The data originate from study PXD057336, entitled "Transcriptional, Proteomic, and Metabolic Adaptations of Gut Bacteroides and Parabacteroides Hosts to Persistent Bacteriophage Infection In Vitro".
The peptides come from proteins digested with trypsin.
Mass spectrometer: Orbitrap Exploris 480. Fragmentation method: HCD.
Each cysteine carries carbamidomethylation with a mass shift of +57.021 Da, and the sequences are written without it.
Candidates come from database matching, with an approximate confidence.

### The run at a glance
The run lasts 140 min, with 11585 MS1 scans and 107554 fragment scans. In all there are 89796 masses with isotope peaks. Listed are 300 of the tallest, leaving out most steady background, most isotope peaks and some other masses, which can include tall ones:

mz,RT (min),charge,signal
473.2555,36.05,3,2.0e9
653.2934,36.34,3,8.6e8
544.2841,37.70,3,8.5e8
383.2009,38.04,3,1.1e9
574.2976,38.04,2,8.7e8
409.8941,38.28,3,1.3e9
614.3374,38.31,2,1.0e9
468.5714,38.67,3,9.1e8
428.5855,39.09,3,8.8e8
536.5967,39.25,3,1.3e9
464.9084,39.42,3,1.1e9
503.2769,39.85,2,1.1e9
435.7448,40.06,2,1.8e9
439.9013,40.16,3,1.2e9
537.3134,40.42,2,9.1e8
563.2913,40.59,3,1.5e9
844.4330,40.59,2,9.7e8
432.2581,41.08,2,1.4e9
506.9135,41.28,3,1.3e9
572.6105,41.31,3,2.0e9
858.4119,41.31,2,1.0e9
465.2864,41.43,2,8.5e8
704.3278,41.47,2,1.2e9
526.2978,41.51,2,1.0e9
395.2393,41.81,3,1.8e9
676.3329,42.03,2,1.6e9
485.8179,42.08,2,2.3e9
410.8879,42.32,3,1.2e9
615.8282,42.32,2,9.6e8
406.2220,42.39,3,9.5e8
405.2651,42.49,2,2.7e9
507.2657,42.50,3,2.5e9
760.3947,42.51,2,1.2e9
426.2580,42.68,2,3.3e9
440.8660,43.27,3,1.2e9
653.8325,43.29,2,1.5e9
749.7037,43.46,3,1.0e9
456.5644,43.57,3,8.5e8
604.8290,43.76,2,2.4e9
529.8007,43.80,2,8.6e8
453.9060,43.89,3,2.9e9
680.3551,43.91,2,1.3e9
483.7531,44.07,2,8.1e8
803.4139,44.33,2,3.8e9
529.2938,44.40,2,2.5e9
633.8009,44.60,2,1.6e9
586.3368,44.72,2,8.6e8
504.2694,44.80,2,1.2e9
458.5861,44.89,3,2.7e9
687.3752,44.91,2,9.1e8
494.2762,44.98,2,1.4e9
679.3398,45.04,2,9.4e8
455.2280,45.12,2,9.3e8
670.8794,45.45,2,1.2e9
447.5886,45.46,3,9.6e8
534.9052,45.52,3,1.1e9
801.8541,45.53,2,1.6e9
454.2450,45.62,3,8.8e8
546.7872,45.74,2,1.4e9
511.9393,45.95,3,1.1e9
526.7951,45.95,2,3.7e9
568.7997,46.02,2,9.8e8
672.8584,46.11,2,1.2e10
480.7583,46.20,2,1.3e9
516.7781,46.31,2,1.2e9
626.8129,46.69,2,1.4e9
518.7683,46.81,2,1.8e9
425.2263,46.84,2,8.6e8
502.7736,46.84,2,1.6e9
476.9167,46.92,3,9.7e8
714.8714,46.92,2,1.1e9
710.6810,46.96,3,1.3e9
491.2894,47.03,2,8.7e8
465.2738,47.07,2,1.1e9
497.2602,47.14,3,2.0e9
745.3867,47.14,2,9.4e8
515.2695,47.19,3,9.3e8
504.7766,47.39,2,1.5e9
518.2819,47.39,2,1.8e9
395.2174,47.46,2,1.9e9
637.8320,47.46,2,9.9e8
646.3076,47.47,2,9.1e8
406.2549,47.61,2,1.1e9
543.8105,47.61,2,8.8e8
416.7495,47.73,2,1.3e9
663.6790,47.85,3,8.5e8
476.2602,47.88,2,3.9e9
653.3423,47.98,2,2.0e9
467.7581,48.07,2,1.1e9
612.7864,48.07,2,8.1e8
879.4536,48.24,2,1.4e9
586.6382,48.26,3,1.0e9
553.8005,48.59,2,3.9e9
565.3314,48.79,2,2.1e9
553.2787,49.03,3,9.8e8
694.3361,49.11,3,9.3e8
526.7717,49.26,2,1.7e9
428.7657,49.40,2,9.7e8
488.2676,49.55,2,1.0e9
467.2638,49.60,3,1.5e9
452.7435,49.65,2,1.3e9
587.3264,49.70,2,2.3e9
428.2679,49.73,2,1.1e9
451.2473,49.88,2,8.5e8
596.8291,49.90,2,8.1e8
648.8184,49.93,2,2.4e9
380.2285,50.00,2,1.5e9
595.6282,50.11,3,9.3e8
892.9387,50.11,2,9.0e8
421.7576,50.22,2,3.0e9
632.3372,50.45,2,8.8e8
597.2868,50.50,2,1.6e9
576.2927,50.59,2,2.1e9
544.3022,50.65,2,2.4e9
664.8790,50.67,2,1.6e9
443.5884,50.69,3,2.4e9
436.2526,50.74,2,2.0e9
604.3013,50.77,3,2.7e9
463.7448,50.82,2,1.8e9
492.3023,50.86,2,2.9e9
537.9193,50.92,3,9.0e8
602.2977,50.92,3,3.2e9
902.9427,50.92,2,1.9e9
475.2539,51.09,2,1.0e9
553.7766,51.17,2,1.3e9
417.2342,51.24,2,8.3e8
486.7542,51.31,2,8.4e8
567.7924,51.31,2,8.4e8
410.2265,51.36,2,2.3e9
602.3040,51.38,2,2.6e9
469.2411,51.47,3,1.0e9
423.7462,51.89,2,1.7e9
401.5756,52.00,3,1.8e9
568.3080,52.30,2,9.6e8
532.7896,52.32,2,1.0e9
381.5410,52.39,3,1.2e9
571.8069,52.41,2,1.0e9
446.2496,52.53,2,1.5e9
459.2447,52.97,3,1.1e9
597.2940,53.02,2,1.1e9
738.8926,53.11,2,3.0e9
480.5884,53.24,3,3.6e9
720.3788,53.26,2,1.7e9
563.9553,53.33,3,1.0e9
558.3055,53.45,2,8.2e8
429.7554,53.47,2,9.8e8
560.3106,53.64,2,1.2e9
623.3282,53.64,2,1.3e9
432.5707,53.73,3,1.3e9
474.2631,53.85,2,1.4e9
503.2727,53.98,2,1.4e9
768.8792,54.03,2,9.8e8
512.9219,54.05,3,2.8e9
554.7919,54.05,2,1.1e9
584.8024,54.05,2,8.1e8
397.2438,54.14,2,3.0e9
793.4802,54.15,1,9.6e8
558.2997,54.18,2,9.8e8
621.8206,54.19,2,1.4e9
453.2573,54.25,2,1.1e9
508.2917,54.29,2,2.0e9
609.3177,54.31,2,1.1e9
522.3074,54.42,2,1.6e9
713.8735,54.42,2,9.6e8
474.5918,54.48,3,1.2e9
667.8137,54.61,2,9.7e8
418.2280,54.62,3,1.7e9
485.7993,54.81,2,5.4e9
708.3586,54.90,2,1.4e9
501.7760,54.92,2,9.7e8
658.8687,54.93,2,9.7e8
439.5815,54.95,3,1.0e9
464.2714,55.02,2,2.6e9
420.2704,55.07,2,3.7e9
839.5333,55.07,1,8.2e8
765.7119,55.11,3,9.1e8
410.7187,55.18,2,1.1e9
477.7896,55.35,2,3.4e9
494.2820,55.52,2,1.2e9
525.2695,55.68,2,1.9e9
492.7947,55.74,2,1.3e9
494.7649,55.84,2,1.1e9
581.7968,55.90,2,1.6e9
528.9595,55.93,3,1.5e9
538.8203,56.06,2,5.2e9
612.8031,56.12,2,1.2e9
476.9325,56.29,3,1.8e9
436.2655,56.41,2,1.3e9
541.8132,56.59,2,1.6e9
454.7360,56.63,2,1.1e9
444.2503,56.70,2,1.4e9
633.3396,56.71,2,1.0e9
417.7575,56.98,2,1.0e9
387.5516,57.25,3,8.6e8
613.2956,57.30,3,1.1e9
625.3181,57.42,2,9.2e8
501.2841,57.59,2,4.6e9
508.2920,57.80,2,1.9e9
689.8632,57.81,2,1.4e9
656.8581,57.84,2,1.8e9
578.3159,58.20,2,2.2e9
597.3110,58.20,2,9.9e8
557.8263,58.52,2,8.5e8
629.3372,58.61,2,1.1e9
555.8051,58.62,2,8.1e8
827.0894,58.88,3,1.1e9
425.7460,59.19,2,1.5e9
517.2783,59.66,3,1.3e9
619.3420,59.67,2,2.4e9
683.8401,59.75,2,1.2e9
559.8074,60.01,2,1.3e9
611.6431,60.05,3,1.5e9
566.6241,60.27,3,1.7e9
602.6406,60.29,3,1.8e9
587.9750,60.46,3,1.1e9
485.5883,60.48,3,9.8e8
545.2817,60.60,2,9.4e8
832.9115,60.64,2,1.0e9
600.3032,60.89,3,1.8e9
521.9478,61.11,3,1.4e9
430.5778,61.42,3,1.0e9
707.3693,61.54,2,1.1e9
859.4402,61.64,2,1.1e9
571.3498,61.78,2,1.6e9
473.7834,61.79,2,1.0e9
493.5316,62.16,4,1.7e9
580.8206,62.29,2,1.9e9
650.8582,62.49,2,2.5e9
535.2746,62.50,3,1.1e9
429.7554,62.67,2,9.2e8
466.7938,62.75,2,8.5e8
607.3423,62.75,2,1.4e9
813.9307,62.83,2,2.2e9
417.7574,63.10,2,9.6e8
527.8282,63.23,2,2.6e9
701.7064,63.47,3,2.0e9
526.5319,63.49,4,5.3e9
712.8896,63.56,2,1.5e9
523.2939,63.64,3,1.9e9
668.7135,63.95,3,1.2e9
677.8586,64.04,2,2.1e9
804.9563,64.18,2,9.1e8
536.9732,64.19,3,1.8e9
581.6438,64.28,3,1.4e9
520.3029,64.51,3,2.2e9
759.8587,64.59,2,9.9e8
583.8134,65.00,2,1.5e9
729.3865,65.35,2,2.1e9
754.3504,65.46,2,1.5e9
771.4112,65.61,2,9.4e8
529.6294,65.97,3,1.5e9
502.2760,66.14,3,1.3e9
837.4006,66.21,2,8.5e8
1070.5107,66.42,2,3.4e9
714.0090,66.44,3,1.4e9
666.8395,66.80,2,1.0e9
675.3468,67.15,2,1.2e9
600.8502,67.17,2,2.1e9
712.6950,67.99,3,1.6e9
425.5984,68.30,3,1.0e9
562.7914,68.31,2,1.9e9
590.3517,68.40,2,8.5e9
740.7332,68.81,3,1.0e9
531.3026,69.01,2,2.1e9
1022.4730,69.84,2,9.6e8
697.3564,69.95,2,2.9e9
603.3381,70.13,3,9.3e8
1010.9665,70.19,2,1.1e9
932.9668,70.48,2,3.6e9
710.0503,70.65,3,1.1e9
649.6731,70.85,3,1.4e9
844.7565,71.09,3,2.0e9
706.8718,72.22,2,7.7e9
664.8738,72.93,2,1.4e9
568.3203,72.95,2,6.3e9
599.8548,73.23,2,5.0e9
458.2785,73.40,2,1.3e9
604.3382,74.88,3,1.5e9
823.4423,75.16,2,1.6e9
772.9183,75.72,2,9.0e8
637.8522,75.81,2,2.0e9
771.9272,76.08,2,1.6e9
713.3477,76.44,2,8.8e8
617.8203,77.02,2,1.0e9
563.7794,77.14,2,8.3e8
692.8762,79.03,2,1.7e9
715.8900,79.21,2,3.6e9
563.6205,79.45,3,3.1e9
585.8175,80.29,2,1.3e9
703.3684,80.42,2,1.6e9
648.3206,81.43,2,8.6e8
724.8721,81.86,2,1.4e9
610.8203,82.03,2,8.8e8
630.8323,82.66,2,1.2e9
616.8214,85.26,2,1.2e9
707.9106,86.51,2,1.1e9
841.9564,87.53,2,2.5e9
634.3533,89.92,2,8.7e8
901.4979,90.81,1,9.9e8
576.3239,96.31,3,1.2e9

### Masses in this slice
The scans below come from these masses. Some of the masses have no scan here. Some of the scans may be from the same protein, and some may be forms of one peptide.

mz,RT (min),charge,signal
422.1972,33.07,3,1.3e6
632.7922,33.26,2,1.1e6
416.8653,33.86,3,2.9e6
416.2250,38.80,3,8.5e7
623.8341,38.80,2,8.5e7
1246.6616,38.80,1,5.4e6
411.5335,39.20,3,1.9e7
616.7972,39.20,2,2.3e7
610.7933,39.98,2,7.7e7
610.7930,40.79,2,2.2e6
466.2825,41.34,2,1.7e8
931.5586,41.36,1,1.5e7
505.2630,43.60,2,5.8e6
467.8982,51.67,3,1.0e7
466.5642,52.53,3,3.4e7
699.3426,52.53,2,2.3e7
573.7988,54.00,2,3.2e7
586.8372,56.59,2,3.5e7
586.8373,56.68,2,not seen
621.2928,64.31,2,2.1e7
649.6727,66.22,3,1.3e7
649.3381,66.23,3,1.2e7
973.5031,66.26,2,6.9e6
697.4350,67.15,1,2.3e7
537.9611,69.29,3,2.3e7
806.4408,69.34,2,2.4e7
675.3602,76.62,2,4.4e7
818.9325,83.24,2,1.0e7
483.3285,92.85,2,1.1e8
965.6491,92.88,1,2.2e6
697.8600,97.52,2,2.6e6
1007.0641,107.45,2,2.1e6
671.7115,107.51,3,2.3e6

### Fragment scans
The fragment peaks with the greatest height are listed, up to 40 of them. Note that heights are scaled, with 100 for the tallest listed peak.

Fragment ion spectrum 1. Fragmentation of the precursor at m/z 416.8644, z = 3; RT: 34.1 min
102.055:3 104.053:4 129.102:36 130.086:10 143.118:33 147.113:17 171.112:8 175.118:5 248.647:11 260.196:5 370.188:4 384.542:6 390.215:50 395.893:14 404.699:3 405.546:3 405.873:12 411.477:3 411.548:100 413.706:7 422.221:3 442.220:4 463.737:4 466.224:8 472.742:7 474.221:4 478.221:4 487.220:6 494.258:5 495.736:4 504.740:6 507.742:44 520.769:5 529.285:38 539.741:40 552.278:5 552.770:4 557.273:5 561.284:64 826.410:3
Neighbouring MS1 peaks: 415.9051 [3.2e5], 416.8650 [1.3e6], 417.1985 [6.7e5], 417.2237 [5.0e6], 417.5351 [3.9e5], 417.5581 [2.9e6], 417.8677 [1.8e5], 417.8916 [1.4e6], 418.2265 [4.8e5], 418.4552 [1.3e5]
First choice: AVMEEM(ox)RPNR
Certainty: 55%
Next best: AVM(ox)EEMRPNR, probability 35%
From: DUF4890 domain-containing protein (HMPREF2531_02940, A0A139L9J7, Bacteroides intestinalis)
Annotation under the best match: 102.055 imm E, 104.053 imm M, 143.118 a2, 171.112 b2, 175.118 y1, 442.220 y7-CH4SO^2, 474.221 y7^2, 507.742 y8-CH4SO^2, 539.741 y8^2

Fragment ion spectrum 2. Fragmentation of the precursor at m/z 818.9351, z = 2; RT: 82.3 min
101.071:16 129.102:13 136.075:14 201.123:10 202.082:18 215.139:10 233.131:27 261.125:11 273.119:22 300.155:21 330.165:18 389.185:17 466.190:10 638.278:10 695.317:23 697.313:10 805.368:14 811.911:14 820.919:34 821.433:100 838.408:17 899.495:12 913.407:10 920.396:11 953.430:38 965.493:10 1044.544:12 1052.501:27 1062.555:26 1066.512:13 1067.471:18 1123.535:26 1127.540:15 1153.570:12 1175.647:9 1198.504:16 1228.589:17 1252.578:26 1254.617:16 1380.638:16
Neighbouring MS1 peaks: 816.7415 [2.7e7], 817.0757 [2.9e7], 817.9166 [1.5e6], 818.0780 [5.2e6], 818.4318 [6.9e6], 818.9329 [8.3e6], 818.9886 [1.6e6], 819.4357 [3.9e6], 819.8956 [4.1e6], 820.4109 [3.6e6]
First choice: no confident match

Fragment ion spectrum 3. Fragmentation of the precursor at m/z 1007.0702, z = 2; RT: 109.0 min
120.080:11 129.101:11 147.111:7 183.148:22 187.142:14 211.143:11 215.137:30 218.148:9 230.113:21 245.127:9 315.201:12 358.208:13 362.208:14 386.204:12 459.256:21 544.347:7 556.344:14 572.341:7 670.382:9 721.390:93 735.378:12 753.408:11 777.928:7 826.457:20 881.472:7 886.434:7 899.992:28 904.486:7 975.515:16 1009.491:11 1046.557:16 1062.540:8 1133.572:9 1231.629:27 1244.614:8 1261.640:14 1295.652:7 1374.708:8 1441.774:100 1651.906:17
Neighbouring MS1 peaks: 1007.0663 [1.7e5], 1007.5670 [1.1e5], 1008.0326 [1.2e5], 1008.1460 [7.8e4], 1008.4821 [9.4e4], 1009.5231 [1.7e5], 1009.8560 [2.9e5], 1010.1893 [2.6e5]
First choice: TIFPIPLGQAASFNPQIAK
Certainty: 90%
From: beta-glucosidase (bglX_4, A0A6N2WM23, Bacteroides intestinalis)
Annotation: 120.080 imm F, 129.101 y1-H2O, 147.111 y1, 183.148 int. PI-CO, 187.142 a2, 211.143 int. PI, 215.137 b2, 218.148 y2, 230.113 int. AAS, 245.127 int. FP, 358.208 int. IFP, 362.208 b3, 459.256 b4, 544.347 a5, 556.344 y5, 572.341 b5, 670.382 y6, 721.390 y14^2, 777.928 y15^2, 826.457 y16^2, 899.992 y17^2, 904.486 y8, 975.515 y9, 1046.557 y10, 1231.629 y12, 1441.774 y14, 1651.906 y16

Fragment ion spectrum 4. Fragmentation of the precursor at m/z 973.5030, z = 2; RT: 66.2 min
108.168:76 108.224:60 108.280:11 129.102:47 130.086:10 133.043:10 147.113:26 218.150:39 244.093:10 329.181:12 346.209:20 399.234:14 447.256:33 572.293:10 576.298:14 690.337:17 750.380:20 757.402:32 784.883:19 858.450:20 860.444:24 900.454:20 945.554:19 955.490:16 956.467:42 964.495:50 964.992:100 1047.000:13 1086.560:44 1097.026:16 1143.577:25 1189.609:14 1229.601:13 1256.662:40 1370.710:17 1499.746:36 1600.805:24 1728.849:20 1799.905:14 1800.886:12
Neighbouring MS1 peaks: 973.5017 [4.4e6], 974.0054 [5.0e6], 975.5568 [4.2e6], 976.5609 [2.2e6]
First choice: RIEQMVTDLGLNETQAK
Certainty: 99%
From: DUF4890 domain-containing protein (HMPREF2531_02940, A0A139L9J7, Bacteroides intestinalis)
Annotation: 129.102 y1-H2O, 130.086 y1-NH3, 147.113 y1, 218.150 y2, 244.093 int. NE, 329.181 y3-NH3, 346.209 y3, 399.234 b3, 447.256 y4, 572.293 b10^2, 576.298 y5, 690.337 y6, 750.380 b13^2, 757.402 b6, 858.450 b7, 860.444 y8, 900.454 b16^2, 964.495 parent-H2O^2, 964.992 parent-NH3^2, 1086.560 b9, 1143.577 b10, 1189.609 y11, 1256.662 b11, 1370.710 b12, 1499.746 b13, 1600.805 b14, 1728.849 b15, 1799.905 b16

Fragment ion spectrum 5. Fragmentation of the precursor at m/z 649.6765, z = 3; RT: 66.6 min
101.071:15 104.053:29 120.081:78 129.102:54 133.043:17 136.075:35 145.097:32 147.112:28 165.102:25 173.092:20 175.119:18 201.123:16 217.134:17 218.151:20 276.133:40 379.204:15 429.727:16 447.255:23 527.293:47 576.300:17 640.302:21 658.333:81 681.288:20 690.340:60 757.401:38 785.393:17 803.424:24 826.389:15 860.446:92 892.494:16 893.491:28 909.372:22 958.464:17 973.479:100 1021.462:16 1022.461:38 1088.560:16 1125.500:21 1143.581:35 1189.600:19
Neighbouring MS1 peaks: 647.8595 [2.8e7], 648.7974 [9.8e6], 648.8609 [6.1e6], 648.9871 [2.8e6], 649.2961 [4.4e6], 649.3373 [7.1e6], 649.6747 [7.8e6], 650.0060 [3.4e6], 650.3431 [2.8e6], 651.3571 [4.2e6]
First choice: RIEQMVTDLGLNETQAK picked at isotope +1
Certainty: 99%
From: DUF4890 domain-containing protein (HMPREF2531_02940, A0A139L9J7, Bacteroides intestinalis)
Annotation: 101.071 imm Q, 104.053 imm M, 129.102 y1-H2O, 147.112 y1, 201.123 y2-NH3, 218.151 y2, 379.204 b6^2, 429.727 b7^2, 447.255 y4, 527.293 b4, 576.300 y5, 658.333 b5, 690.340 y6, 757.401 b6, 803.424 y7, 860.446 y8, 973.479 b8, 1088.560 y10, 1143.581 b10, 1189.600 y11

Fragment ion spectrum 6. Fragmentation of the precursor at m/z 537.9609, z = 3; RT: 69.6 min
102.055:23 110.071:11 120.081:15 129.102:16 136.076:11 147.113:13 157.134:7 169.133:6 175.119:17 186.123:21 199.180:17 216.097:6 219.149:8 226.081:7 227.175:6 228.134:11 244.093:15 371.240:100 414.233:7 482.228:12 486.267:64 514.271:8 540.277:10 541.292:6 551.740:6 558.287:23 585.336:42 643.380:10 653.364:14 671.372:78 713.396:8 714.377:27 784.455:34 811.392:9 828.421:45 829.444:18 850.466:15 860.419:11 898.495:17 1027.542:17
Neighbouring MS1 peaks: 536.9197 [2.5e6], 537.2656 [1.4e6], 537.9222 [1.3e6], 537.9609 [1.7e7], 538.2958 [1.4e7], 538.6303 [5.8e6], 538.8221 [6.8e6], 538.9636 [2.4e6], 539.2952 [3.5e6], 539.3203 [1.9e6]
First choice: KGEVGSILNEVDPVR
Certainty: 99%
From: beta-glucosidase (bglX_4, A0A6N2WM23, Bacteroides intestinalis)
Annotation: 102.055 imm E, 175.119 y1, 186.123 b2, 199.180 int. IL-CO, 216.097 int. NE-CO, 226.081 int. NE-H2O, 227.175 int. IL, 228.134 int. LN, 244.093 int. NE, 371.240 y3, 414.233 b4, 486.267 y4, 514.271 b10^2, 540.277 b6-H2O, 558.287 b6, 585.336 y5, 643.380 a7, 653.364 b7-H2O, 671.372 b7, 714.377 y6, 784.455 b8, 811.392 y7-NH3, 828.421 y7, 898.495 b9, 1027.542 b10

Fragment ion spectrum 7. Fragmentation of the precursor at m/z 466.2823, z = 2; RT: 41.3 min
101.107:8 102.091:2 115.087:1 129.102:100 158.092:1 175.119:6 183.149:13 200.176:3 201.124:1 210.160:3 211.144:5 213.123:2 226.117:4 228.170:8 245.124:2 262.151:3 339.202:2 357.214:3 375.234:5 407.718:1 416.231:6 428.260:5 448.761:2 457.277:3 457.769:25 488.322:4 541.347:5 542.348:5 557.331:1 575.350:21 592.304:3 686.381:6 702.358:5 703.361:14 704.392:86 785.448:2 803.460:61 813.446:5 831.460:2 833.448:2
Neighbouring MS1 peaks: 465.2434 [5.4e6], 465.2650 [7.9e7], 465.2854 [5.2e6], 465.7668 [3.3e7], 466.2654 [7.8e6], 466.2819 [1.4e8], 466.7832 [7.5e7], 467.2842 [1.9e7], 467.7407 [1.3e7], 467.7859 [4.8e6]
First choice: KVESLLSR
Certainty: 99%
From: beta-glucosidase (bglX_4, A0A6N2WM23, Bacteroides intestinalis)
Annotation: 101.107 a1, 158.092 y1-NH3, 175.119 y1, 200.176 a2, 201.124 int. SL, 210.160 b2-H2O, 211.144 b2-NH3, 228.170 b2, 245.124 y2-NH3, 262.151 y2, 339.202 b3-H2O, 357.214 b3, 375.234 y3, 457.277 parent-H2O^2, 457.769 parent-NH3^2, 488.322 y4, 557.331 b5, 575.350 y5, 686.381 y6-H2O, 704.392 y6, 785.448 y7-H2O, 803.460 y7

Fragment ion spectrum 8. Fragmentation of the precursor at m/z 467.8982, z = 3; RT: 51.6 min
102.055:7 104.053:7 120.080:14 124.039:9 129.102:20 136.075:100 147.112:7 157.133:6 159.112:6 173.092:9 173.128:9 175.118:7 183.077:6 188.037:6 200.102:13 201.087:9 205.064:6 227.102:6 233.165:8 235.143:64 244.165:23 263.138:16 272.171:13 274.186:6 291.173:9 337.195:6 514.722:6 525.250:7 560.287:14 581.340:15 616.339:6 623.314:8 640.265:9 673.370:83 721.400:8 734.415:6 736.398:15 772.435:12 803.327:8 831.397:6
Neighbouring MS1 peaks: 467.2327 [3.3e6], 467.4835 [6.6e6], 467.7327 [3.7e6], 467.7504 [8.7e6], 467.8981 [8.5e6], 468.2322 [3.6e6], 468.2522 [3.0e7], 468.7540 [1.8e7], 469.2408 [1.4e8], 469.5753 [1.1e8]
First choice: QPSVMYDPSHLK
Certainty: 60%
From: beta-glucosidase (bglX_4, A0A6N2WM23, Bacteroides intestinalis), if the peptide is right
Annotation: 104.053 imm M, 129.102 y1-H2O, 136.075 imm Y, 147.112 y1, 291.173 y5^2, 525.250 b5-H2O, 581.340 y5, 803.327 b7-H2O

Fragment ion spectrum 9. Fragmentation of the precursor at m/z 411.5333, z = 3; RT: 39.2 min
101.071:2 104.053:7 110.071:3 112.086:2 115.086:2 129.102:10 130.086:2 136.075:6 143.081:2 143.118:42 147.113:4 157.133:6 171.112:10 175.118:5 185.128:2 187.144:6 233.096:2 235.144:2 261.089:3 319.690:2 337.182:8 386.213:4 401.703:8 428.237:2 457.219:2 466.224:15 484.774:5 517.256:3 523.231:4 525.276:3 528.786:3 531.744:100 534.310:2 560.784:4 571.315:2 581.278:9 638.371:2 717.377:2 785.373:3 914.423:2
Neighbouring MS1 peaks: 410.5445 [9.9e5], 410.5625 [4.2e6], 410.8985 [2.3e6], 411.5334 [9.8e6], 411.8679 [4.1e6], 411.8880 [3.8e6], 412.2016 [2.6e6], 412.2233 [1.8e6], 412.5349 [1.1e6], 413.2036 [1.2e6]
First choice: AVMEEMRPNR
Certainty: 99%
From: DUF4890 domain-containing protein (HMPREF2531_02940, A0A139L9J7, Bacteroides intestinalis)
Annotation: 104.053 imm M, 112.086 imm R-NH3, 143.118 a2, 171.112 b2, 175.118 y1, 233.096 int. ME-CO, 261.089 int. ME, 337.182 y5^2, 386.213 y3, 401.703 y6^2, 457.219 y7-H2O^2, 466.224 y7^2, 523.231 y8-NH3^2, 531.744 y8^2, 581.278 y9^2, 785.373 y6-NH3

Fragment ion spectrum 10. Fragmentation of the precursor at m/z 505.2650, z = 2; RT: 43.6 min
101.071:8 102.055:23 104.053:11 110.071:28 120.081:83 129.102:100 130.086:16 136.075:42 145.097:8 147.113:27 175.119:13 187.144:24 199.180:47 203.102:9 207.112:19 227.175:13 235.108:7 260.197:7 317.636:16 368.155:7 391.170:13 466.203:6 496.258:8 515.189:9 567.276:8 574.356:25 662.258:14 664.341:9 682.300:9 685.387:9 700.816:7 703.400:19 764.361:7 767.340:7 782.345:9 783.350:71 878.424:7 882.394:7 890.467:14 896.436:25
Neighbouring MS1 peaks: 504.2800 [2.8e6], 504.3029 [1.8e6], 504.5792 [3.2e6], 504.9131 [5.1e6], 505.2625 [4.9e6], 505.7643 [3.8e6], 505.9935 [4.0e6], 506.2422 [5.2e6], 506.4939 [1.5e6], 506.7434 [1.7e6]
First choice: ILTDEQYK
Certainty: 99%
From: DUF4890 domain-containing protein (HMPREF2531_02940, A0A139L9J7, Bacteroides intestinalis)
Annotation: 101.071 imm Q, 102.055 imm E, 129.102 y1-H2O, 130.086 y1-NH3, 136.075 imm Y, 147.113 y1, 199.180 a2, 227.175 b2, 496.258 parent-H2O^2, 567.276 y4, 682.300 y5, 783.350 y6, 878.424 y7-H2O, 896.436 y7
Probable second peptide in the scan: TEHM(ox)FFEGEKIK [z=3] - 260.197 y2, 368.155 b3, 515.189 b4, 574.356 y5, 662.258 b5, 703.400 y6

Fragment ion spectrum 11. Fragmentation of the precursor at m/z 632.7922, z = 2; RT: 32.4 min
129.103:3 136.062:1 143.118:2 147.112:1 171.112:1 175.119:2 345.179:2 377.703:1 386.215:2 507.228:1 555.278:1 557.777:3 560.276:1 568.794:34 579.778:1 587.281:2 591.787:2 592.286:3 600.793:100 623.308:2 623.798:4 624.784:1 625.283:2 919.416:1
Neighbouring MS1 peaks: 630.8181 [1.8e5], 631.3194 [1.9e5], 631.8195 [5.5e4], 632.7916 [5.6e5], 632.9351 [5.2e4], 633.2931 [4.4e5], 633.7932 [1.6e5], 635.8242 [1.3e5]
Against scan 9, the neutral mass is about 31.99 Da heavier. The peaks in common include that scan's b2, y1 and y3.
First choice: AVM(ox)EEM(ox)RPNR
Certainty: 90%
From: DUF4890 domain-containing protein (HMPREF2531_02940, A0A139L9J7, Bacteroides intestinalis)
Annotation: 143.118 a2, 171.112 b2, 175.119 y1, 345.179 y5^2, 386.215 y3, 600.793 parent-CH4SO^2, 623.798 parent-H2O^2

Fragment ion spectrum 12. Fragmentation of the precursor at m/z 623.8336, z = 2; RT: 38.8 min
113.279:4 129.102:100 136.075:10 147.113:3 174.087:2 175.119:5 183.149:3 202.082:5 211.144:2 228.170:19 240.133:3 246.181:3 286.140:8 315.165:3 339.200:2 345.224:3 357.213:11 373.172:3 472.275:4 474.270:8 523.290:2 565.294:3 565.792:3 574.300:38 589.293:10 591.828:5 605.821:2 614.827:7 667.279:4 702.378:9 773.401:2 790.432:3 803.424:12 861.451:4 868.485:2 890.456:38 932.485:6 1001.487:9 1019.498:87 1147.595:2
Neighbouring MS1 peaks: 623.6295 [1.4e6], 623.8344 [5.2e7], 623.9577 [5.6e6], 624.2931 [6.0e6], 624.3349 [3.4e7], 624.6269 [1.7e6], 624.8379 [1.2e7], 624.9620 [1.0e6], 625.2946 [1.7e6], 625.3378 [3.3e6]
First choice: VKESTIDEAVR
Certainty: 99%
From: beta-glucosidase (bglX_4, A0A6N2WM23, Bacteroides intestinalis)
Annotation: 175.119 y1, 211.144 b2-NH3, 228.170 b2, 339.200 b3-H2O, 345.224 y3, 357.213 b3, 474.270 y4, 565.294 y10-H2O^2, 565.792 y10-NH3^2, 574.300 y10^2, 589.293 y5, 614.827 parent-H2O^2, 702.378 y6, 773.401 b7, 803.424 y7, 890.456 y8, 1001.487 y9-H2O, 1019.498 y9, 1147.595 y10
Probable second peptide in the scan: NSLANM(ox)KPEVK [z=2] - 147.113 y1, 202.082 b2, 246.181 y2, 315.165 b3, 472.275 y4, 861.451 y7, 932.485 y8

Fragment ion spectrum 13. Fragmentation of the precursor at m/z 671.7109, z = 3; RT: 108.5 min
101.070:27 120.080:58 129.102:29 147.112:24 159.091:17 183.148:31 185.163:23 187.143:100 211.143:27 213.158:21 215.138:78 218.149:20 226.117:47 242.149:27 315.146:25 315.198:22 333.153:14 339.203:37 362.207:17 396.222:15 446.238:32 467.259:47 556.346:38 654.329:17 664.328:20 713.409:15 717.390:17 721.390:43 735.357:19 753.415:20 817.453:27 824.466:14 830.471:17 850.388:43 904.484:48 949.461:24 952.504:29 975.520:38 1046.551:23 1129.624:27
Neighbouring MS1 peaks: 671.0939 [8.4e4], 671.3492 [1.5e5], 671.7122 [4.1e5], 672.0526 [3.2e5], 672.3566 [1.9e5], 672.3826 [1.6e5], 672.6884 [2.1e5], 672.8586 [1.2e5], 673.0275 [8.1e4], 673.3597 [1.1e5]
Same neutral mass as scan 3, at another charge and at about the same time. The peaks in common include scan 3's b3, y1, y2, y5, y8, y9, y10 and y14^2.
First choice: TIFPIPLGQAASFNPQIAK
Certainty: 99%
From: beta-glucosidase (bglX_4, A0A6N2WM23, Bacteroides intestinalis)
Annotation: 101.070 imm Q, 120.080 imm F, 129.102 y1-H2O, 147.112 y1, 183.148 int. PI-CO, 187.143 a2, 211.143 int. PI, 215.138 b2, 218.149 y2, 226.117 int. PQ, 242.149 int. QI, 339.203 int. PQI, 362.207 b3, 396.222 int. PLGQ, 467.259 int. PLGQA, 556.346 y5, 721.390 y14^2, 817.453 y7, 904.484 y8, 975.520 y9, 1046.551 y10

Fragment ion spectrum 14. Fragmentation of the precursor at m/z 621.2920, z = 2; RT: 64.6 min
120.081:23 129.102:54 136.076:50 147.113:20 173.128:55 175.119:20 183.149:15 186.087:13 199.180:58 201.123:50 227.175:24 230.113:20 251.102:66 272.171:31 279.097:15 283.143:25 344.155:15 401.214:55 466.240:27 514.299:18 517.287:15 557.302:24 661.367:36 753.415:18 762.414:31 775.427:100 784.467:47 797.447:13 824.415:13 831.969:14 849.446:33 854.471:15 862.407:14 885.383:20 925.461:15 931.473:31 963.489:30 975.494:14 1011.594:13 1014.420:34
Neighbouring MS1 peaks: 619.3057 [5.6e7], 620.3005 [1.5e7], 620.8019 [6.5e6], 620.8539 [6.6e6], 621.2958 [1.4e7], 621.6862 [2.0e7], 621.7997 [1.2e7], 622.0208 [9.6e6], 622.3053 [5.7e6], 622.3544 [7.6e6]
First choice: DYNSTFIPER
Certainty: 99%
From: beta-glucosidase (bglX_4, A0A6N2WM23, Bacteroides intestinalis)
Annotation: 120.081 imm F, 136.076 imm Y, 175.119 y1, 251.102 a2, 279.097 b2, 401.214 y3, 514.299 y4, 661.367 y5, 762.414 y6, 849.446 y7, 963.489 y8

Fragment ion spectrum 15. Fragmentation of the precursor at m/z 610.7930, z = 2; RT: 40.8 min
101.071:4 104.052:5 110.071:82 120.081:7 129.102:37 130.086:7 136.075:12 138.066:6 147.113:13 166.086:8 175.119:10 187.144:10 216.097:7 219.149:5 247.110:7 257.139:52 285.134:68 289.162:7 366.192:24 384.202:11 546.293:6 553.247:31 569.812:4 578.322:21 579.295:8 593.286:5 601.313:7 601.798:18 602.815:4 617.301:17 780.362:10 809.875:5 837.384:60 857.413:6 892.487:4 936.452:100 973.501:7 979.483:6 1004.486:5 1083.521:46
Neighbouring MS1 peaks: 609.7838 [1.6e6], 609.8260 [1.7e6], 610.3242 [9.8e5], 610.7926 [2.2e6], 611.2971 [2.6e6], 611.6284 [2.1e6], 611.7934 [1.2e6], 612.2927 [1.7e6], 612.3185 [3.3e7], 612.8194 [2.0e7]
First choice: HFVGYGAAEGGR
Certainty: 99%
From: beta-glucosidase (bglX_4, A0A6N2WM23, Bacteroides intestinalis)
Annotation: 110.071 imm H, 120.081 imm F, 136.075 imm Y, 175.119 y1, 257.139 a2, 285.134 b2, 289.162 y3, 366.192 b3-H2O, 384.202 b3, 617.301 y7, 780.362 y8, 837.384 y9, 936.452 y10, 1083.521 y11

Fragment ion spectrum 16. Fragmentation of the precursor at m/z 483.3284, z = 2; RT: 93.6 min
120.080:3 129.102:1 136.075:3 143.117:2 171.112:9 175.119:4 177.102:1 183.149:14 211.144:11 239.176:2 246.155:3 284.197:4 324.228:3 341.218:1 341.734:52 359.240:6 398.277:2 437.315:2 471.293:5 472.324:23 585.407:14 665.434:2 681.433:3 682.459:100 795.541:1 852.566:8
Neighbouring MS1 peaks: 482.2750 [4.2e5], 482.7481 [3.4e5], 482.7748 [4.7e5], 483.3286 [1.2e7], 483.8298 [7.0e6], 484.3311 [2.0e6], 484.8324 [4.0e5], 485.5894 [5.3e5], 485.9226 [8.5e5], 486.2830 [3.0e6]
First choice: LGIPLLIAR
Certainty: 99%
From: beta-glucosidase (bglX_4, A0A6N2WM23, Bacteroides intestinalis)
Annotation: 143.117 a2, 171.112 b2, 175.119 y1, 183.149 int. IP-CO, 211.144 int. IP, 246.155 y2, 284.197 b3, 324.228 int. IPL, 341.734 y6^2, 359.240 y3, 398.277 y7^2, 472.324 y4, 585.407 y5, 665.434 y6-NH3, 682.459 y6, 795.541 y7, 852.566 y8

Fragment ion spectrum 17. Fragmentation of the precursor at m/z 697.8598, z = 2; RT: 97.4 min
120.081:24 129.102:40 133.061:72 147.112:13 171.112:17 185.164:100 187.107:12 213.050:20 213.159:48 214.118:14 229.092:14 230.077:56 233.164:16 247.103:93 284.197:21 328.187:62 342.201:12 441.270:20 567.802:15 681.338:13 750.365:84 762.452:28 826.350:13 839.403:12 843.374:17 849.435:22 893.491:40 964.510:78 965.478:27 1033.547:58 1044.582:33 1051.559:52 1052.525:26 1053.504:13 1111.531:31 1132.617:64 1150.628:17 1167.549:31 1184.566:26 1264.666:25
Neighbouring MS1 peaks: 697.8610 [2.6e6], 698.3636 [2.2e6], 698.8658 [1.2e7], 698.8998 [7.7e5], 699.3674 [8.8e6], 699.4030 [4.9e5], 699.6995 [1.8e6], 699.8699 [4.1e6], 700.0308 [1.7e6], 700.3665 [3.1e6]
First choice: LGLFDVPYVDEK
Certainty: 90%
From: beta-glucosidase (bglX_4, A0A6N2WM23, Bacteroides intestinalis)
Annotation: 120.081 imm F, 129.102 y1-H2O, 147.112 y1, 171.112 b2, 284.197 b3, 750.365 y6, 849.435 y7, 1111.531 y9

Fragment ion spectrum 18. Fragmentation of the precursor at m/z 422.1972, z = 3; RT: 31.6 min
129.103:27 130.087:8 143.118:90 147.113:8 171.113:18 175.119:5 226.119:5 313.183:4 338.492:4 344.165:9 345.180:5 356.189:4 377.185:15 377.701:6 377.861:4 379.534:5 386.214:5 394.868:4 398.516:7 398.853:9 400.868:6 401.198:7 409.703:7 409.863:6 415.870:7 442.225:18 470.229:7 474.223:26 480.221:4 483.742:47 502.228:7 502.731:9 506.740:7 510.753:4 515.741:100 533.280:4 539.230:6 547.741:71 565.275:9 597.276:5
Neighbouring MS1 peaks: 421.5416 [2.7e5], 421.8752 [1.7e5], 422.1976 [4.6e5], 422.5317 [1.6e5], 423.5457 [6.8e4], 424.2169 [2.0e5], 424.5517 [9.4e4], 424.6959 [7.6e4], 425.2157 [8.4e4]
The same neutral mass as scan 11, at another charge. Recurring here: that scan's b2, y1, y3 and y5^2.
First choice: AVM(ox)EEM(ox)RPNR
Certainty: 99%
From: DUF4890 domain-containing protein (HMPREF2531_02940, A0A139L9J7, Bacteroides intestinalis)
Annotation: 143.118 a2, 171.113 b2, 175.119 y1, 313.183 y5-CH4SO^2, 345.180 y5^2, 377.701 y6-CH4SO^2, 386.214 y3, 398.516 y9^3, 398.853 y9^3 isotope, 400.868 parent-CH4SO^3, 401.198 int. M(ox)RP, 409.703 y6^2, 442.225 y7-CH4SO^2, 474.223 y7^2, 515.741 y8-CH4SO^2, 539.230 y8-NH3^2, 547.741 y8^2, 565.275 y9-CH4SO^2, 597.276 y9^2

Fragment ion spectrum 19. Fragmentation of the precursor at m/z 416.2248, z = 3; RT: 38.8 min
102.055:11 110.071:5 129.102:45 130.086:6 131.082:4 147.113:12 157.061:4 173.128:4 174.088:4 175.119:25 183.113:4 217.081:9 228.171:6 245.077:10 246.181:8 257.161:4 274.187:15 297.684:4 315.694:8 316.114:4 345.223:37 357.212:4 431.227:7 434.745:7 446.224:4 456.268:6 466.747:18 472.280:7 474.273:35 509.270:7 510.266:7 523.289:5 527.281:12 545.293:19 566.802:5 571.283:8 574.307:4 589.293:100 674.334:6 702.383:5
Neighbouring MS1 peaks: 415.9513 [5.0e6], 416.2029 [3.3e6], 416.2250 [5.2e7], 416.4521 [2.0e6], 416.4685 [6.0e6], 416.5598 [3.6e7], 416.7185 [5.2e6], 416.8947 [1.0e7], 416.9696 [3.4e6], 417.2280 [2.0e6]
The same neutral mass as scan 12, in a different charge state and at about the same time. Shared peaks include scan 12's b2, b3, y1, y3, y4, y5, y6 and y10^2.
First choice: VKESTIDEAVR
Certainty: 99%
From: beta-glucosidase (bglX_4, A0A6N2WM23, Bacteroides intestinalis)
Annotation: 102.055 imm E, 175.119 y1, 217.081 int. ES, 228.171 b2, 245.077 int. DE, 257.161 y2-NH3, 274.187 y2, 316.114 int. DEA, 345.223 y3, 357.212 b3, 446.224 int. KEST, 474.273 y4, 527.281 b5-H2O, 545.293 b5, 571.283 y5-H2O, 574.307 y10^2, 589.293 y5, 702.383 y6

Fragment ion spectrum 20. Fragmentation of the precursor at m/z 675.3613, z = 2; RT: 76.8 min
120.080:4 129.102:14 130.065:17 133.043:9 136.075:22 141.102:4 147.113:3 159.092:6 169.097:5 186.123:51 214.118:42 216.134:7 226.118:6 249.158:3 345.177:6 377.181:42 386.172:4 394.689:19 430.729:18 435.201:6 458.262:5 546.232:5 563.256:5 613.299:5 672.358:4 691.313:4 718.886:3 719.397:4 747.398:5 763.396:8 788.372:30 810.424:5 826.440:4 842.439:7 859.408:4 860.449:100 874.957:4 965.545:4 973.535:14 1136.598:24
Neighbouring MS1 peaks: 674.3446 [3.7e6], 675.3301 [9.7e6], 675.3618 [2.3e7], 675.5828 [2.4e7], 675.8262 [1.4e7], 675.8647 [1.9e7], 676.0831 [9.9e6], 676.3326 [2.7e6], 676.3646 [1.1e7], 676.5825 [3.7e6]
First choice: NVYLPPFEAATK
Certainty: 90%
From: beta-glucosidase (bglX_4, A0A6N2WM23, Bacteroides intestinalis)
Annotation: 120.080 imm F, 129.102 y1-H2O, 136.075 imm Y, 147.113 y1, 186.123 a2, 214.118 b2, 377.181 b3, 430.729 y8^2, 613.299 int. PPFEAA, 763.396 y7, 842.439 y8-H2O, 860.449 y8, 973.535 y9, 1136.598 y10
Probable second peptide in the scan: SKEIVDISGLTHGVGWCAPQQGACK [z=4] - 216.134 b2, 345.177 b3, 435.201 y4, 458.262 b4, 563.256 y5, 672.358 b6, 691.313 y6, 788.372 y7, 859.408 y8

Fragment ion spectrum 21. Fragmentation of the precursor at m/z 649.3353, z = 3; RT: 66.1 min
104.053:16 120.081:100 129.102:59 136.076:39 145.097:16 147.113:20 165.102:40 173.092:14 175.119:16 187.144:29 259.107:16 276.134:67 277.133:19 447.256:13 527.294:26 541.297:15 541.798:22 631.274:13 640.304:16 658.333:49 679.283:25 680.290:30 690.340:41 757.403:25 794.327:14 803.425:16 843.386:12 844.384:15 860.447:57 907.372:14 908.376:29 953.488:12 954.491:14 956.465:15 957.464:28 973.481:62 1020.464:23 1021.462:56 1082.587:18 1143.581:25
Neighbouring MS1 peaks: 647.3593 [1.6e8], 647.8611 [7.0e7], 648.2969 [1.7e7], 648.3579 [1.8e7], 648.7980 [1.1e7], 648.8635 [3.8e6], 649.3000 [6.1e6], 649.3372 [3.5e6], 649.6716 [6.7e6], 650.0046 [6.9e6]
The same neutral mass as scan 4, at another charge and at about the same time. Recurring here: scan 4's b6, b10, y1, y4, y6 and y8.
First choice: RIEQMVTDLGLNETQAK
Certainty: 99%
From: DUF4890 domain-containing protein (HMPREF2531_02940, A0A139L9J7, Bacteroides intestinalis)
Annotation: 104.053 imm M, 129.102 y1-H2O, 147.113 y1, 447.256 y4, 527.294 b4, 658.333 b5, 690.340 y6, 757.403 b6, 803.425 y7, 860.447 y8, 973.481 b8, 1143.581 b10

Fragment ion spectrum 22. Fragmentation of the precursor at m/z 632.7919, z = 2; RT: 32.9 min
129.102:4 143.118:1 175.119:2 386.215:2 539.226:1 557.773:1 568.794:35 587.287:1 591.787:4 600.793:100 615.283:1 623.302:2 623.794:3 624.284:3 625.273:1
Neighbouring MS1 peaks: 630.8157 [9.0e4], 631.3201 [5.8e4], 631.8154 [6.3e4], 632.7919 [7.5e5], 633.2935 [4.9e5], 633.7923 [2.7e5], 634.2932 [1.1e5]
First choice: AVM(ox)EEM(ox)RPNR
Certainty: 60%
From: DUF4890 domain-containing protein (HMPREF2531_02940, A0A139L9J7, Bacteroides intestinalis), if the peptide is right
Annotation: 143.118 a2, 175.119 y1, 386.215 y3, 539.226 y8-NH3^2, 600.793 parent-CH4SO^2, 623.794 parent-H2O^2, 624.284 parent-NH3^2

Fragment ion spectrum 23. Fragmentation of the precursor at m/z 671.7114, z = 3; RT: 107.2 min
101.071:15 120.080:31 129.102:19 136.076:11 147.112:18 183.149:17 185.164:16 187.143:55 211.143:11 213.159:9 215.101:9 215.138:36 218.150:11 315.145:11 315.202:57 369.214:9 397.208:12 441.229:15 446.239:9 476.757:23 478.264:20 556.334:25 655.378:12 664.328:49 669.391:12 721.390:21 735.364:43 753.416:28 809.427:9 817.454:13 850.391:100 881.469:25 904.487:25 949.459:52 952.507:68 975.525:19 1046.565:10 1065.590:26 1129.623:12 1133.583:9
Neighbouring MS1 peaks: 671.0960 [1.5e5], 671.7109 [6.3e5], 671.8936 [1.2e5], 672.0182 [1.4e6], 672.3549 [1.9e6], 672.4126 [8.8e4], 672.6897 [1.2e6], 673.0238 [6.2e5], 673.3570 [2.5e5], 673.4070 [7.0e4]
Same precursor as scan 13. The peaks in common include scan 13's b2, y1, y2, y7, y8, y9, y10 and y14^2.
First choice: TIFPIPLGQAASFNPQIAK
Certainty: 99%
From: beta-glucosidase (bglX_4, A0A6N2WM23, Bacteroides intestinalis)
Annotation: 101.071 imm Q, 120.080 imm F, 129.102 y1-H2O, 147.112 y1, 187.143 a2, 215.138 b2, 218.150 y2, 669.391 b6, 721.390 y14^2, 817.454 y7, 904.487 y8, 975.525 y9, 1046.565 y10

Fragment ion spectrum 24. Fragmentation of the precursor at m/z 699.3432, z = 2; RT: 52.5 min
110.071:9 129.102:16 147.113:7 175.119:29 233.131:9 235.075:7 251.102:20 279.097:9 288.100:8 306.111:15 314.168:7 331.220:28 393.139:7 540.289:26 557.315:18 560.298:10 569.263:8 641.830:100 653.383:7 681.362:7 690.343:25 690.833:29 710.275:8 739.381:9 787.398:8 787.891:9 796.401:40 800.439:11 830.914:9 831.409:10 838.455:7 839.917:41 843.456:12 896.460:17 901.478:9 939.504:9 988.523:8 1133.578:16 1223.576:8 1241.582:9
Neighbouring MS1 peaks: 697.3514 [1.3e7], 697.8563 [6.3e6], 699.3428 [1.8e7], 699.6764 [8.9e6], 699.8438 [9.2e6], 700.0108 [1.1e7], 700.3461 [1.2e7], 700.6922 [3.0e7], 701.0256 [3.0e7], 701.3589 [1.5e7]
Compared with scan 14, this peptide measures about 156.10 Da heavier. Recurring here: scan 14's b2 and y1. Moved by the same mass: scan 14's y3 to 557.315 (y4 here).
First choice: DYNSTFIPERR
Certainty: 99%
From: beta-glucosidase (bglX_4, A0A6N2WM23, Bacteroides intestinalis)
Annotation: 175.119 y1, 251.102 a2, 279.097 b2, 331.220 y2, 393.139 b3, 540.289 y4-NH3, 557.315 y4, 560.298 y9^2, 641.830 y10^2, 690.343 parent-H2O^2, 690.833 parent-NH3^2, 710.275 b6-H2O, 800.439 y6-NH3, 988.523 y8-NH3, 1223.576 b10
Probable second peptide in the scan: ASM(ox)ISPDFVGHTVAVHNGNK [z=3] - 147.113 y1, 306.111 b3, 739.381 y7, 838.455 y8, 939.504 y9, 1133.578 y11

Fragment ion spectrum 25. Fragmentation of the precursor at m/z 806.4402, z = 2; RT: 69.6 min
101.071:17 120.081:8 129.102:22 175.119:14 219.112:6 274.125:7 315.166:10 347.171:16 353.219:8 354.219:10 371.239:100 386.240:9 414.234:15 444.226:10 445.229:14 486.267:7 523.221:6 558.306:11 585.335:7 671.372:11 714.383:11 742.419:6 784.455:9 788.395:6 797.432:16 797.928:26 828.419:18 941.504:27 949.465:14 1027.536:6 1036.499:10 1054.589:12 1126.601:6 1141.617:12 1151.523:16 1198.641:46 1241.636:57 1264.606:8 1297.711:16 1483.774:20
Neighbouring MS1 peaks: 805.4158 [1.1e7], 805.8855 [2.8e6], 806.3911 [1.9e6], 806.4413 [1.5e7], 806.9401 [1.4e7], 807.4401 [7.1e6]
Same neutral mass as scan 6, in a different charge state and at about the same time. The peaks in common include scan 6's b8, b10, y1, y3, y4, y5, y6 and y7.
First choice: KGEVGSILNEVDPVR
Certainty: 99%
From: beta-glucosidase (bglX_4, A0A6N2WM23, Bacteroides intestinalis)
Annotation: 175.119 y1, 315.166 b3, 371.239 y3, 386.240 a4, 414.234 b4, 486.267 y4, 585.335 y5, 671.372 b7, 714.383 y6, 784.455 b8, 797.432 parent-H2O^2, 797.928 parent-NH3^2, 828.419 y7, 941.504 y8, 1027.536 b10, 1054.589 y9, 1126.601 b11, 1141.617 y10, 1198.641 y11, 1241.636 b12, 1297.711 y12, 1483.774 y14

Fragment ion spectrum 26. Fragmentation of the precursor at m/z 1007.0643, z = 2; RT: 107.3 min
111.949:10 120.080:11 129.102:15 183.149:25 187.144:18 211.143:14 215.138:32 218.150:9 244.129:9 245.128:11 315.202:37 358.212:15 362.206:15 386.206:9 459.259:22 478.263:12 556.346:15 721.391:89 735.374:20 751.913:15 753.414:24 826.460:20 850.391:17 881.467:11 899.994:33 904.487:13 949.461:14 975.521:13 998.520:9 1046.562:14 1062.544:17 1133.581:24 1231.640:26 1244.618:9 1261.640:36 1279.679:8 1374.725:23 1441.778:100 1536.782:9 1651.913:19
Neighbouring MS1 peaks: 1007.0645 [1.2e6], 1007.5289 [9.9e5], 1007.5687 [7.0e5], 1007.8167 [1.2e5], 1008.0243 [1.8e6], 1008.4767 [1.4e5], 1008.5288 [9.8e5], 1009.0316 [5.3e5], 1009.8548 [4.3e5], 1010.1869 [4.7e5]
Same neutral mass as scan 23, in a different charge state and at about the same time. Recurring here: scan 23's b2, y2, y8, y9, y10 and y14^2.
First choice: TIFPIPLGQAASFNPQIAK
Certainty: 99%
From: beta-glucosidase (bglX_4, A0A6N2WM23, Bacteroides intestinalis)
Annotation: 120.080 imm F, 129.102 y1-H2O, 183.149 int. PI-CO, 187.144 a2, 211.143 int. PI, 215.138 b2, 218.150 y2, 245.128 int. FP, 358.212 int. IFP, 362.206 b3, 459.259 b4, 556.346 y5, 721.391 y14^2, 826.460 y16^2, 899.994 y17^2, 904.487 y8, 975.521 y9, 1046.562 y10, 1231.640 y12, 1441.778 y14, 1651.913 y16

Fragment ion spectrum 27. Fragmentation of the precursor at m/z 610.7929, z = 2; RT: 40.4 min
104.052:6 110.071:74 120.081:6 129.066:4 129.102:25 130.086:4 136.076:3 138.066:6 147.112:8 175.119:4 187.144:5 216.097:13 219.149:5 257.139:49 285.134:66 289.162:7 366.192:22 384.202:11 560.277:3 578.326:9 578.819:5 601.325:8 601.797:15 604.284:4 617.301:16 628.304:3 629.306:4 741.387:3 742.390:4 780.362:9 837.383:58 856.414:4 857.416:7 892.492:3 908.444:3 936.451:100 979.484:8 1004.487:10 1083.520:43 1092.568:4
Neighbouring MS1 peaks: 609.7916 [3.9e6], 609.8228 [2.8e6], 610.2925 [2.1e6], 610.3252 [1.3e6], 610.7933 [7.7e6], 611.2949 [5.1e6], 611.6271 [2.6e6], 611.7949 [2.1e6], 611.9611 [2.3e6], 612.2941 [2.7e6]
The same precursor as scan 15 and at about the same time. Recurring here: that scan's b3, y1, y3, y7, y8, y9, y10 and y11.
First choice: HFVGYGAAEGGR
Certainty: 99%
From: beta-glucosidase (bglX_4, A0A6N2WM23, Bacteroides intestinalis)
Annotation: 110.071 imm H, 120.081 imm F, 129.066 int. GA, 136.076 imm Y, 175.119 y1, 257.139 a2, 285.134 b2, 289.162 y3, 366.192 b3-H2O, 384.202 b3, 560.277 y6, 604.284 b5, 617.301 y7, 780.362 y8, 837.383 y9, 936.451 y10, 1083.520 y11

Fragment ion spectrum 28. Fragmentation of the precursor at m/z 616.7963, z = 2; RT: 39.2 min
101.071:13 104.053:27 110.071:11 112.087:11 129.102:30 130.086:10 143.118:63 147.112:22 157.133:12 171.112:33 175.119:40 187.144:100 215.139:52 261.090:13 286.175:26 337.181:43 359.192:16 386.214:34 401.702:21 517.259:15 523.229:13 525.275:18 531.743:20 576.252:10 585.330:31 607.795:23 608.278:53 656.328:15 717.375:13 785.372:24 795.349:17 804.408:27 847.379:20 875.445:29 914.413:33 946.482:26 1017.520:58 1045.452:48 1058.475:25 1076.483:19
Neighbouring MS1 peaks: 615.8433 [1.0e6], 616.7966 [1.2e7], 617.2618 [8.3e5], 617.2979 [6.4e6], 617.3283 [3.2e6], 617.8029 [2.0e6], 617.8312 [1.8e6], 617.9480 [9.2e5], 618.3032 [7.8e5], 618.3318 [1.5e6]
The same neutral mass as scan 9, in a different charge state and at about the same time. Shared peaks include scan 9's b2, y1, y3, y5^2, y6^2 and y8^2.
First choice: AVMEEMRPNR
Certainty: 99%
From: DUF4890 domain-containing protein (HMPREF2531_02940, A0A139L9J7, Bacteroides intestinalis)
Annotation: 104.053 imm M, 112.087 imm R-NH3, 143.118 a2, 171.112 b2, 175.119 y1, 261.090 int. ME, 337.181 y5^2, 386.214 y3, 401.702 y6^2, 523.229 y8-NH3^2, 531.743 y8^2, 607.795 parent-H2O^2, 608.278 parent-NH3^2, 656.328 y5-NH3, 785.372 y6-NH3, 847.379 b7, 914.413 y7-NH3, 1045.452 y8-NH3, 1058.475 b9

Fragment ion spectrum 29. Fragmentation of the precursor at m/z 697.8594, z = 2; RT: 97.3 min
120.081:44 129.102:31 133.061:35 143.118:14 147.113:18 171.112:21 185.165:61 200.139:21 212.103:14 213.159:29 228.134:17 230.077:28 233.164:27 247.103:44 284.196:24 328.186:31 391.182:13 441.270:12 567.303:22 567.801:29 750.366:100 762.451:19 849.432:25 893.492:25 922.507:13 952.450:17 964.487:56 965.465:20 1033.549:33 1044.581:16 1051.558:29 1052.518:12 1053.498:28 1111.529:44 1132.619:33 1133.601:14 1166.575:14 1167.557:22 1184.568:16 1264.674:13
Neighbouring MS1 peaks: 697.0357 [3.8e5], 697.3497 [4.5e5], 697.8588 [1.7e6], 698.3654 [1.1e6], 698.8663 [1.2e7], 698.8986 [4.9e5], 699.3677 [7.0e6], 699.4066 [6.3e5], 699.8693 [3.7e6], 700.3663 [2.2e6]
The same precursor as scan 17 and at about the same time. Shared peaks include scan 17's b2, b3, y1, y6, y7 and y9.
First choice: LGLFDVPYVDEK
Certainty: 99%
From: beta-glucosidase (bglX_4, A0A6N2WM23, Bacteroides intestinalis)
Annotation: 120.081 imm F, 129.102 y1-H2O, 143.118 a2, 147.113 y1, 171.112 b2, 284.196 b3, 391.182 y3, 750.366 y6, 849.432 y7, 1111.529 y9

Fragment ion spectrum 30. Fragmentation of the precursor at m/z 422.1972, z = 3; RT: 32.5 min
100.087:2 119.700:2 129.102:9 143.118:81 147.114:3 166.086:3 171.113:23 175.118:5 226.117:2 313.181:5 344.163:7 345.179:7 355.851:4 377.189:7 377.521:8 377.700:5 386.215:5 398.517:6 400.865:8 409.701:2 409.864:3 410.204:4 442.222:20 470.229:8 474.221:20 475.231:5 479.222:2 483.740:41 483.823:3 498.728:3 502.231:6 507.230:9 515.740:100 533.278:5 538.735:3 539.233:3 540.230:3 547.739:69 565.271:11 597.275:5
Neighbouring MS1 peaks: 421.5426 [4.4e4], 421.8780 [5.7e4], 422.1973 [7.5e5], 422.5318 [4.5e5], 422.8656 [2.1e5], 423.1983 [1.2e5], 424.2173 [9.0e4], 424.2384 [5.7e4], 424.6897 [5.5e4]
The same precursor as scan 18. Shared peaks include that scan's y1, y3, y5^2, y6^2, y7^2, y8^2, y9^2 and y9^3.
First choice: AVM(ox)EEM(ox)RPNR
Certainty: 99%
From: DUF4890 domain-containing protein (HMPREF2531_02940, A0A139L9J7, Bacteroides intestinalis)
Annotation: 143.118 a2, 171.113 b2, 175.118 y1, 313.181 y5-CH4SO^2, 345.179 y5^2, 377.700 y6-CH4SO^2, 386.215 y3, 398.517 y9^3, 400.865 parent-CH4SO^3, 409.701 y6^2, 442.222 y7-CH4SO^2, 474.221 y7^2, 515.740 y8-CH4SO^2, 538.735 y8-H2O^2, 539.233 y8-H2O^2 isotope, 547.739 y8^2, 565.271 y9-CH4SO^2, 597.275 y9^2

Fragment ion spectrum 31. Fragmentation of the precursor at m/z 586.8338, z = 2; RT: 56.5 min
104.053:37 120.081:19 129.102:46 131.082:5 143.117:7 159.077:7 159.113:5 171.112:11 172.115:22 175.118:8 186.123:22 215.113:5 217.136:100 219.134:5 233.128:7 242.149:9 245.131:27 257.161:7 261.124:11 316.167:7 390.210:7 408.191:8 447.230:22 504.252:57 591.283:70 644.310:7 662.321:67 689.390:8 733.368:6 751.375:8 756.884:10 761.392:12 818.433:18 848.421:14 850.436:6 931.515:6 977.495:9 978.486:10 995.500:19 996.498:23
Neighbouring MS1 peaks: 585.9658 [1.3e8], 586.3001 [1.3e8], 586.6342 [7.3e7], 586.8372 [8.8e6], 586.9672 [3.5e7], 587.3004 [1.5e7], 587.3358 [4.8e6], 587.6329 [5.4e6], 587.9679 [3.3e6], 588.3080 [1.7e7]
First choice: VAAIEASSVGIR
Certainty: 90%
From: beta-glucosidase (bglX_4, A0A6N2WM23, Bacteroides intestinalis)
Annotation: 143.117 a2, 171.112 b2, 175.118 y1, 242.149 b3, 689.390 y7, 818.433 y8, 931.515 y9
Probable second peptide in the scan: MLAGKPYFSVASGGGTGR [z=3] - 245.131 b2, 316.167 b3, 390.210 y4, 447.230 y5, 504.252 y6, 591.283 y7, 662.321 y8, 761.392 b7, 848.421 y10, 995.500 b9

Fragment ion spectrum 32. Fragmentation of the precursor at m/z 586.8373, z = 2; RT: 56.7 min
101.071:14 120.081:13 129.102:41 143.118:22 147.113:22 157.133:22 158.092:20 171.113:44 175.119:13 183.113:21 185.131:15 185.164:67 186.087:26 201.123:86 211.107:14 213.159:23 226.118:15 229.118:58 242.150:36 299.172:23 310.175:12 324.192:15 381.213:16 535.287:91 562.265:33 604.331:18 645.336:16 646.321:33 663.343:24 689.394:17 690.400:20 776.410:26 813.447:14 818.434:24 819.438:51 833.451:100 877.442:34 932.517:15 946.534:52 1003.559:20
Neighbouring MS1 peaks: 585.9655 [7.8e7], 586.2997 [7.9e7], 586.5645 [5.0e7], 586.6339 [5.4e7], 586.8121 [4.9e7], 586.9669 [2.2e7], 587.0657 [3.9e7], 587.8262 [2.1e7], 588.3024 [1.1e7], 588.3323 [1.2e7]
The same precursor as scan 31 and at about the same time. The peaks in common include scan 31's b2, b3, y1, y7 and y8.
First choice: VAAIEASSVGIR
Certainty: 90%
From: beta-glucosidase (bglX_4, A0A6N2WM23, Bacteroides intestinalis)
Annotation: 143.118 a2, 158.092 y1-NH3, 171.113 b2, 175.119 y1, 242.150 b3, 689.394 y7, 818.434 y8

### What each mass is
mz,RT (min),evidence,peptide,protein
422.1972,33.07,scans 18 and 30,AVM(ox)EEM(ox)RPNR,DUF4890 domain-containing protein (A0A139L9J7)
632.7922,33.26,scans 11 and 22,AVM(ox)EEM(ox)RPNR,DUF4890 domain-containing protein (A0A139L9J7)
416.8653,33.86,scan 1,AVMEEM(ox)RPNR (site uncertain),DUF4890 domain-containing protein (A0A139L9J7)
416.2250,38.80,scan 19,VKESTIDEAVR,beta-glucosidase (A0A6N2WM23)
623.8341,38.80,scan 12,VKESTIDEAVR,beta-glucosidase (A0A6N2WM23)
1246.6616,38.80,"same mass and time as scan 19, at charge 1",VKESTIDEAVR,beta-glucosidase (A0A6N2WM23)
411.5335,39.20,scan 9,AVMEEMRPNR,DUF4890 domain-containing protein (A0A139L9J7)
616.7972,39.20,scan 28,AVMEEMRPNR,DUF4890 domain-containing protein (A0A139L9J7)
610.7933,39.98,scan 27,HFVGYGAAEGGR,beta-glucosidase (A0A6N2WM23)
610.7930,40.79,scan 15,HFVGYGAAEGGR,beta-glucosidase (A0A6N2WM23)
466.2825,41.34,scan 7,KVESLLSR,beta-glucosidase (A0A6N2WM23)
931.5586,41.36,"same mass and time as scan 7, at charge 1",KVESLLSR,beta-glucosidase (A0A6N2WM23)
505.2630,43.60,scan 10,ILTDEQYK,DUF4890 domain-containing protein (A0A139L9J7)
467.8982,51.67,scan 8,QPSVMYDPSHLK (uncertain),"beta-glucosidase (A0A6N2WM23), if the peptide is right"
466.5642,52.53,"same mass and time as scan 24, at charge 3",DYNSTFIPERR,beta-glucosidase (A0A6N2WM23)
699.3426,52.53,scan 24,DYNSTFIPERR,beta-glucosidase (A0A6N2WM23)
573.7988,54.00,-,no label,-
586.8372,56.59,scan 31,VAAIEASSVGIR,beta-glucosidase (A0A6N2WM23)
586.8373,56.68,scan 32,VAAIEASSVGIR,beta-glucosidase (A0A6N2WM23)
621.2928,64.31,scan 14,DYNSTFIPER,beta-glucosidase (A0A6N2WM23)
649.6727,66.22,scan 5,RIEQMVTDLGLNETQAK picked at isotope +1,DUF4890 domain-containing protein (A0A139L9J7)
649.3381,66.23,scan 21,RIEQMVTDLGLNETQAK,DUF4890 domain-containing protein (A0A139L9J7)
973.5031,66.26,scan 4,RIEQMVTDLGLNETQAK,DUF4890 domain-containing protein (A0A139L9J7)
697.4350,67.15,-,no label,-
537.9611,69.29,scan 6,KGEVGSILNEVDPVR,beta-glucosidase (A0A6N2WM23)
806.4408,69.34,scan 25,KGEVGSILNEVDPVR,beta-glucosidase (A0A6N2WM23)
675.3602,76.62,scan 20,NVYLPPFEAATK,beta-glucosidase (A0A6N2WM23)
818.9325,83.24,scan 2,no label,-
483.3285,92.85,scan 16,LGIPLLIAR,beta-glucosidase (A0A6N2WM23)
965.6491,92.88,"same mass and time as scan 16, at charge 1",LGIPLLIAR,beta-glucosidase (A0A6N2WM23)
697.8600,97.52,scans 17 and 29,LGLFDVPYVDEK,beta-glucosidase (A0A6N2WM23)
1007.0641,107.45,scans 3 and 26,TIFPIPLGQAASFNPQIAK,beta-glucosidase (A0A6N2WM23)
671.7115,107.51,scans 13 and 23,TIFPIPLGQAASFNPQIAK,beta-glucosidase (A0A6N2WM23)

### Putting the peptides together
- Scans 1, 4, 5, 9, 10, 11, 18, 21, 28 and 30: 3 peptides of DUF4890 domain-containing protein (HMPREF2531_02940, A0A139L9J7, Bacteroides intestinalis). These scans cover residues 38-54, 58-67 and 93-100 of its 115 residues. Scan 22 may belong here too.
- Scans 3, 6, 7, 12, 13, 14, 15, 16, 17, 19, 20, 23, 24, 25, 26, 27, 29, 31 and 32: 11 peptides of beta-glucosidase (bglX_4, A0A6N2WM23, Bacteroides intestinalis). These scans cover residues 34-41, 69-83, 97-105, 113-131, 136-147, 204-226, 229-240, 332-342 and 351-362 of its 750 residues. Scan 8 may belong here too.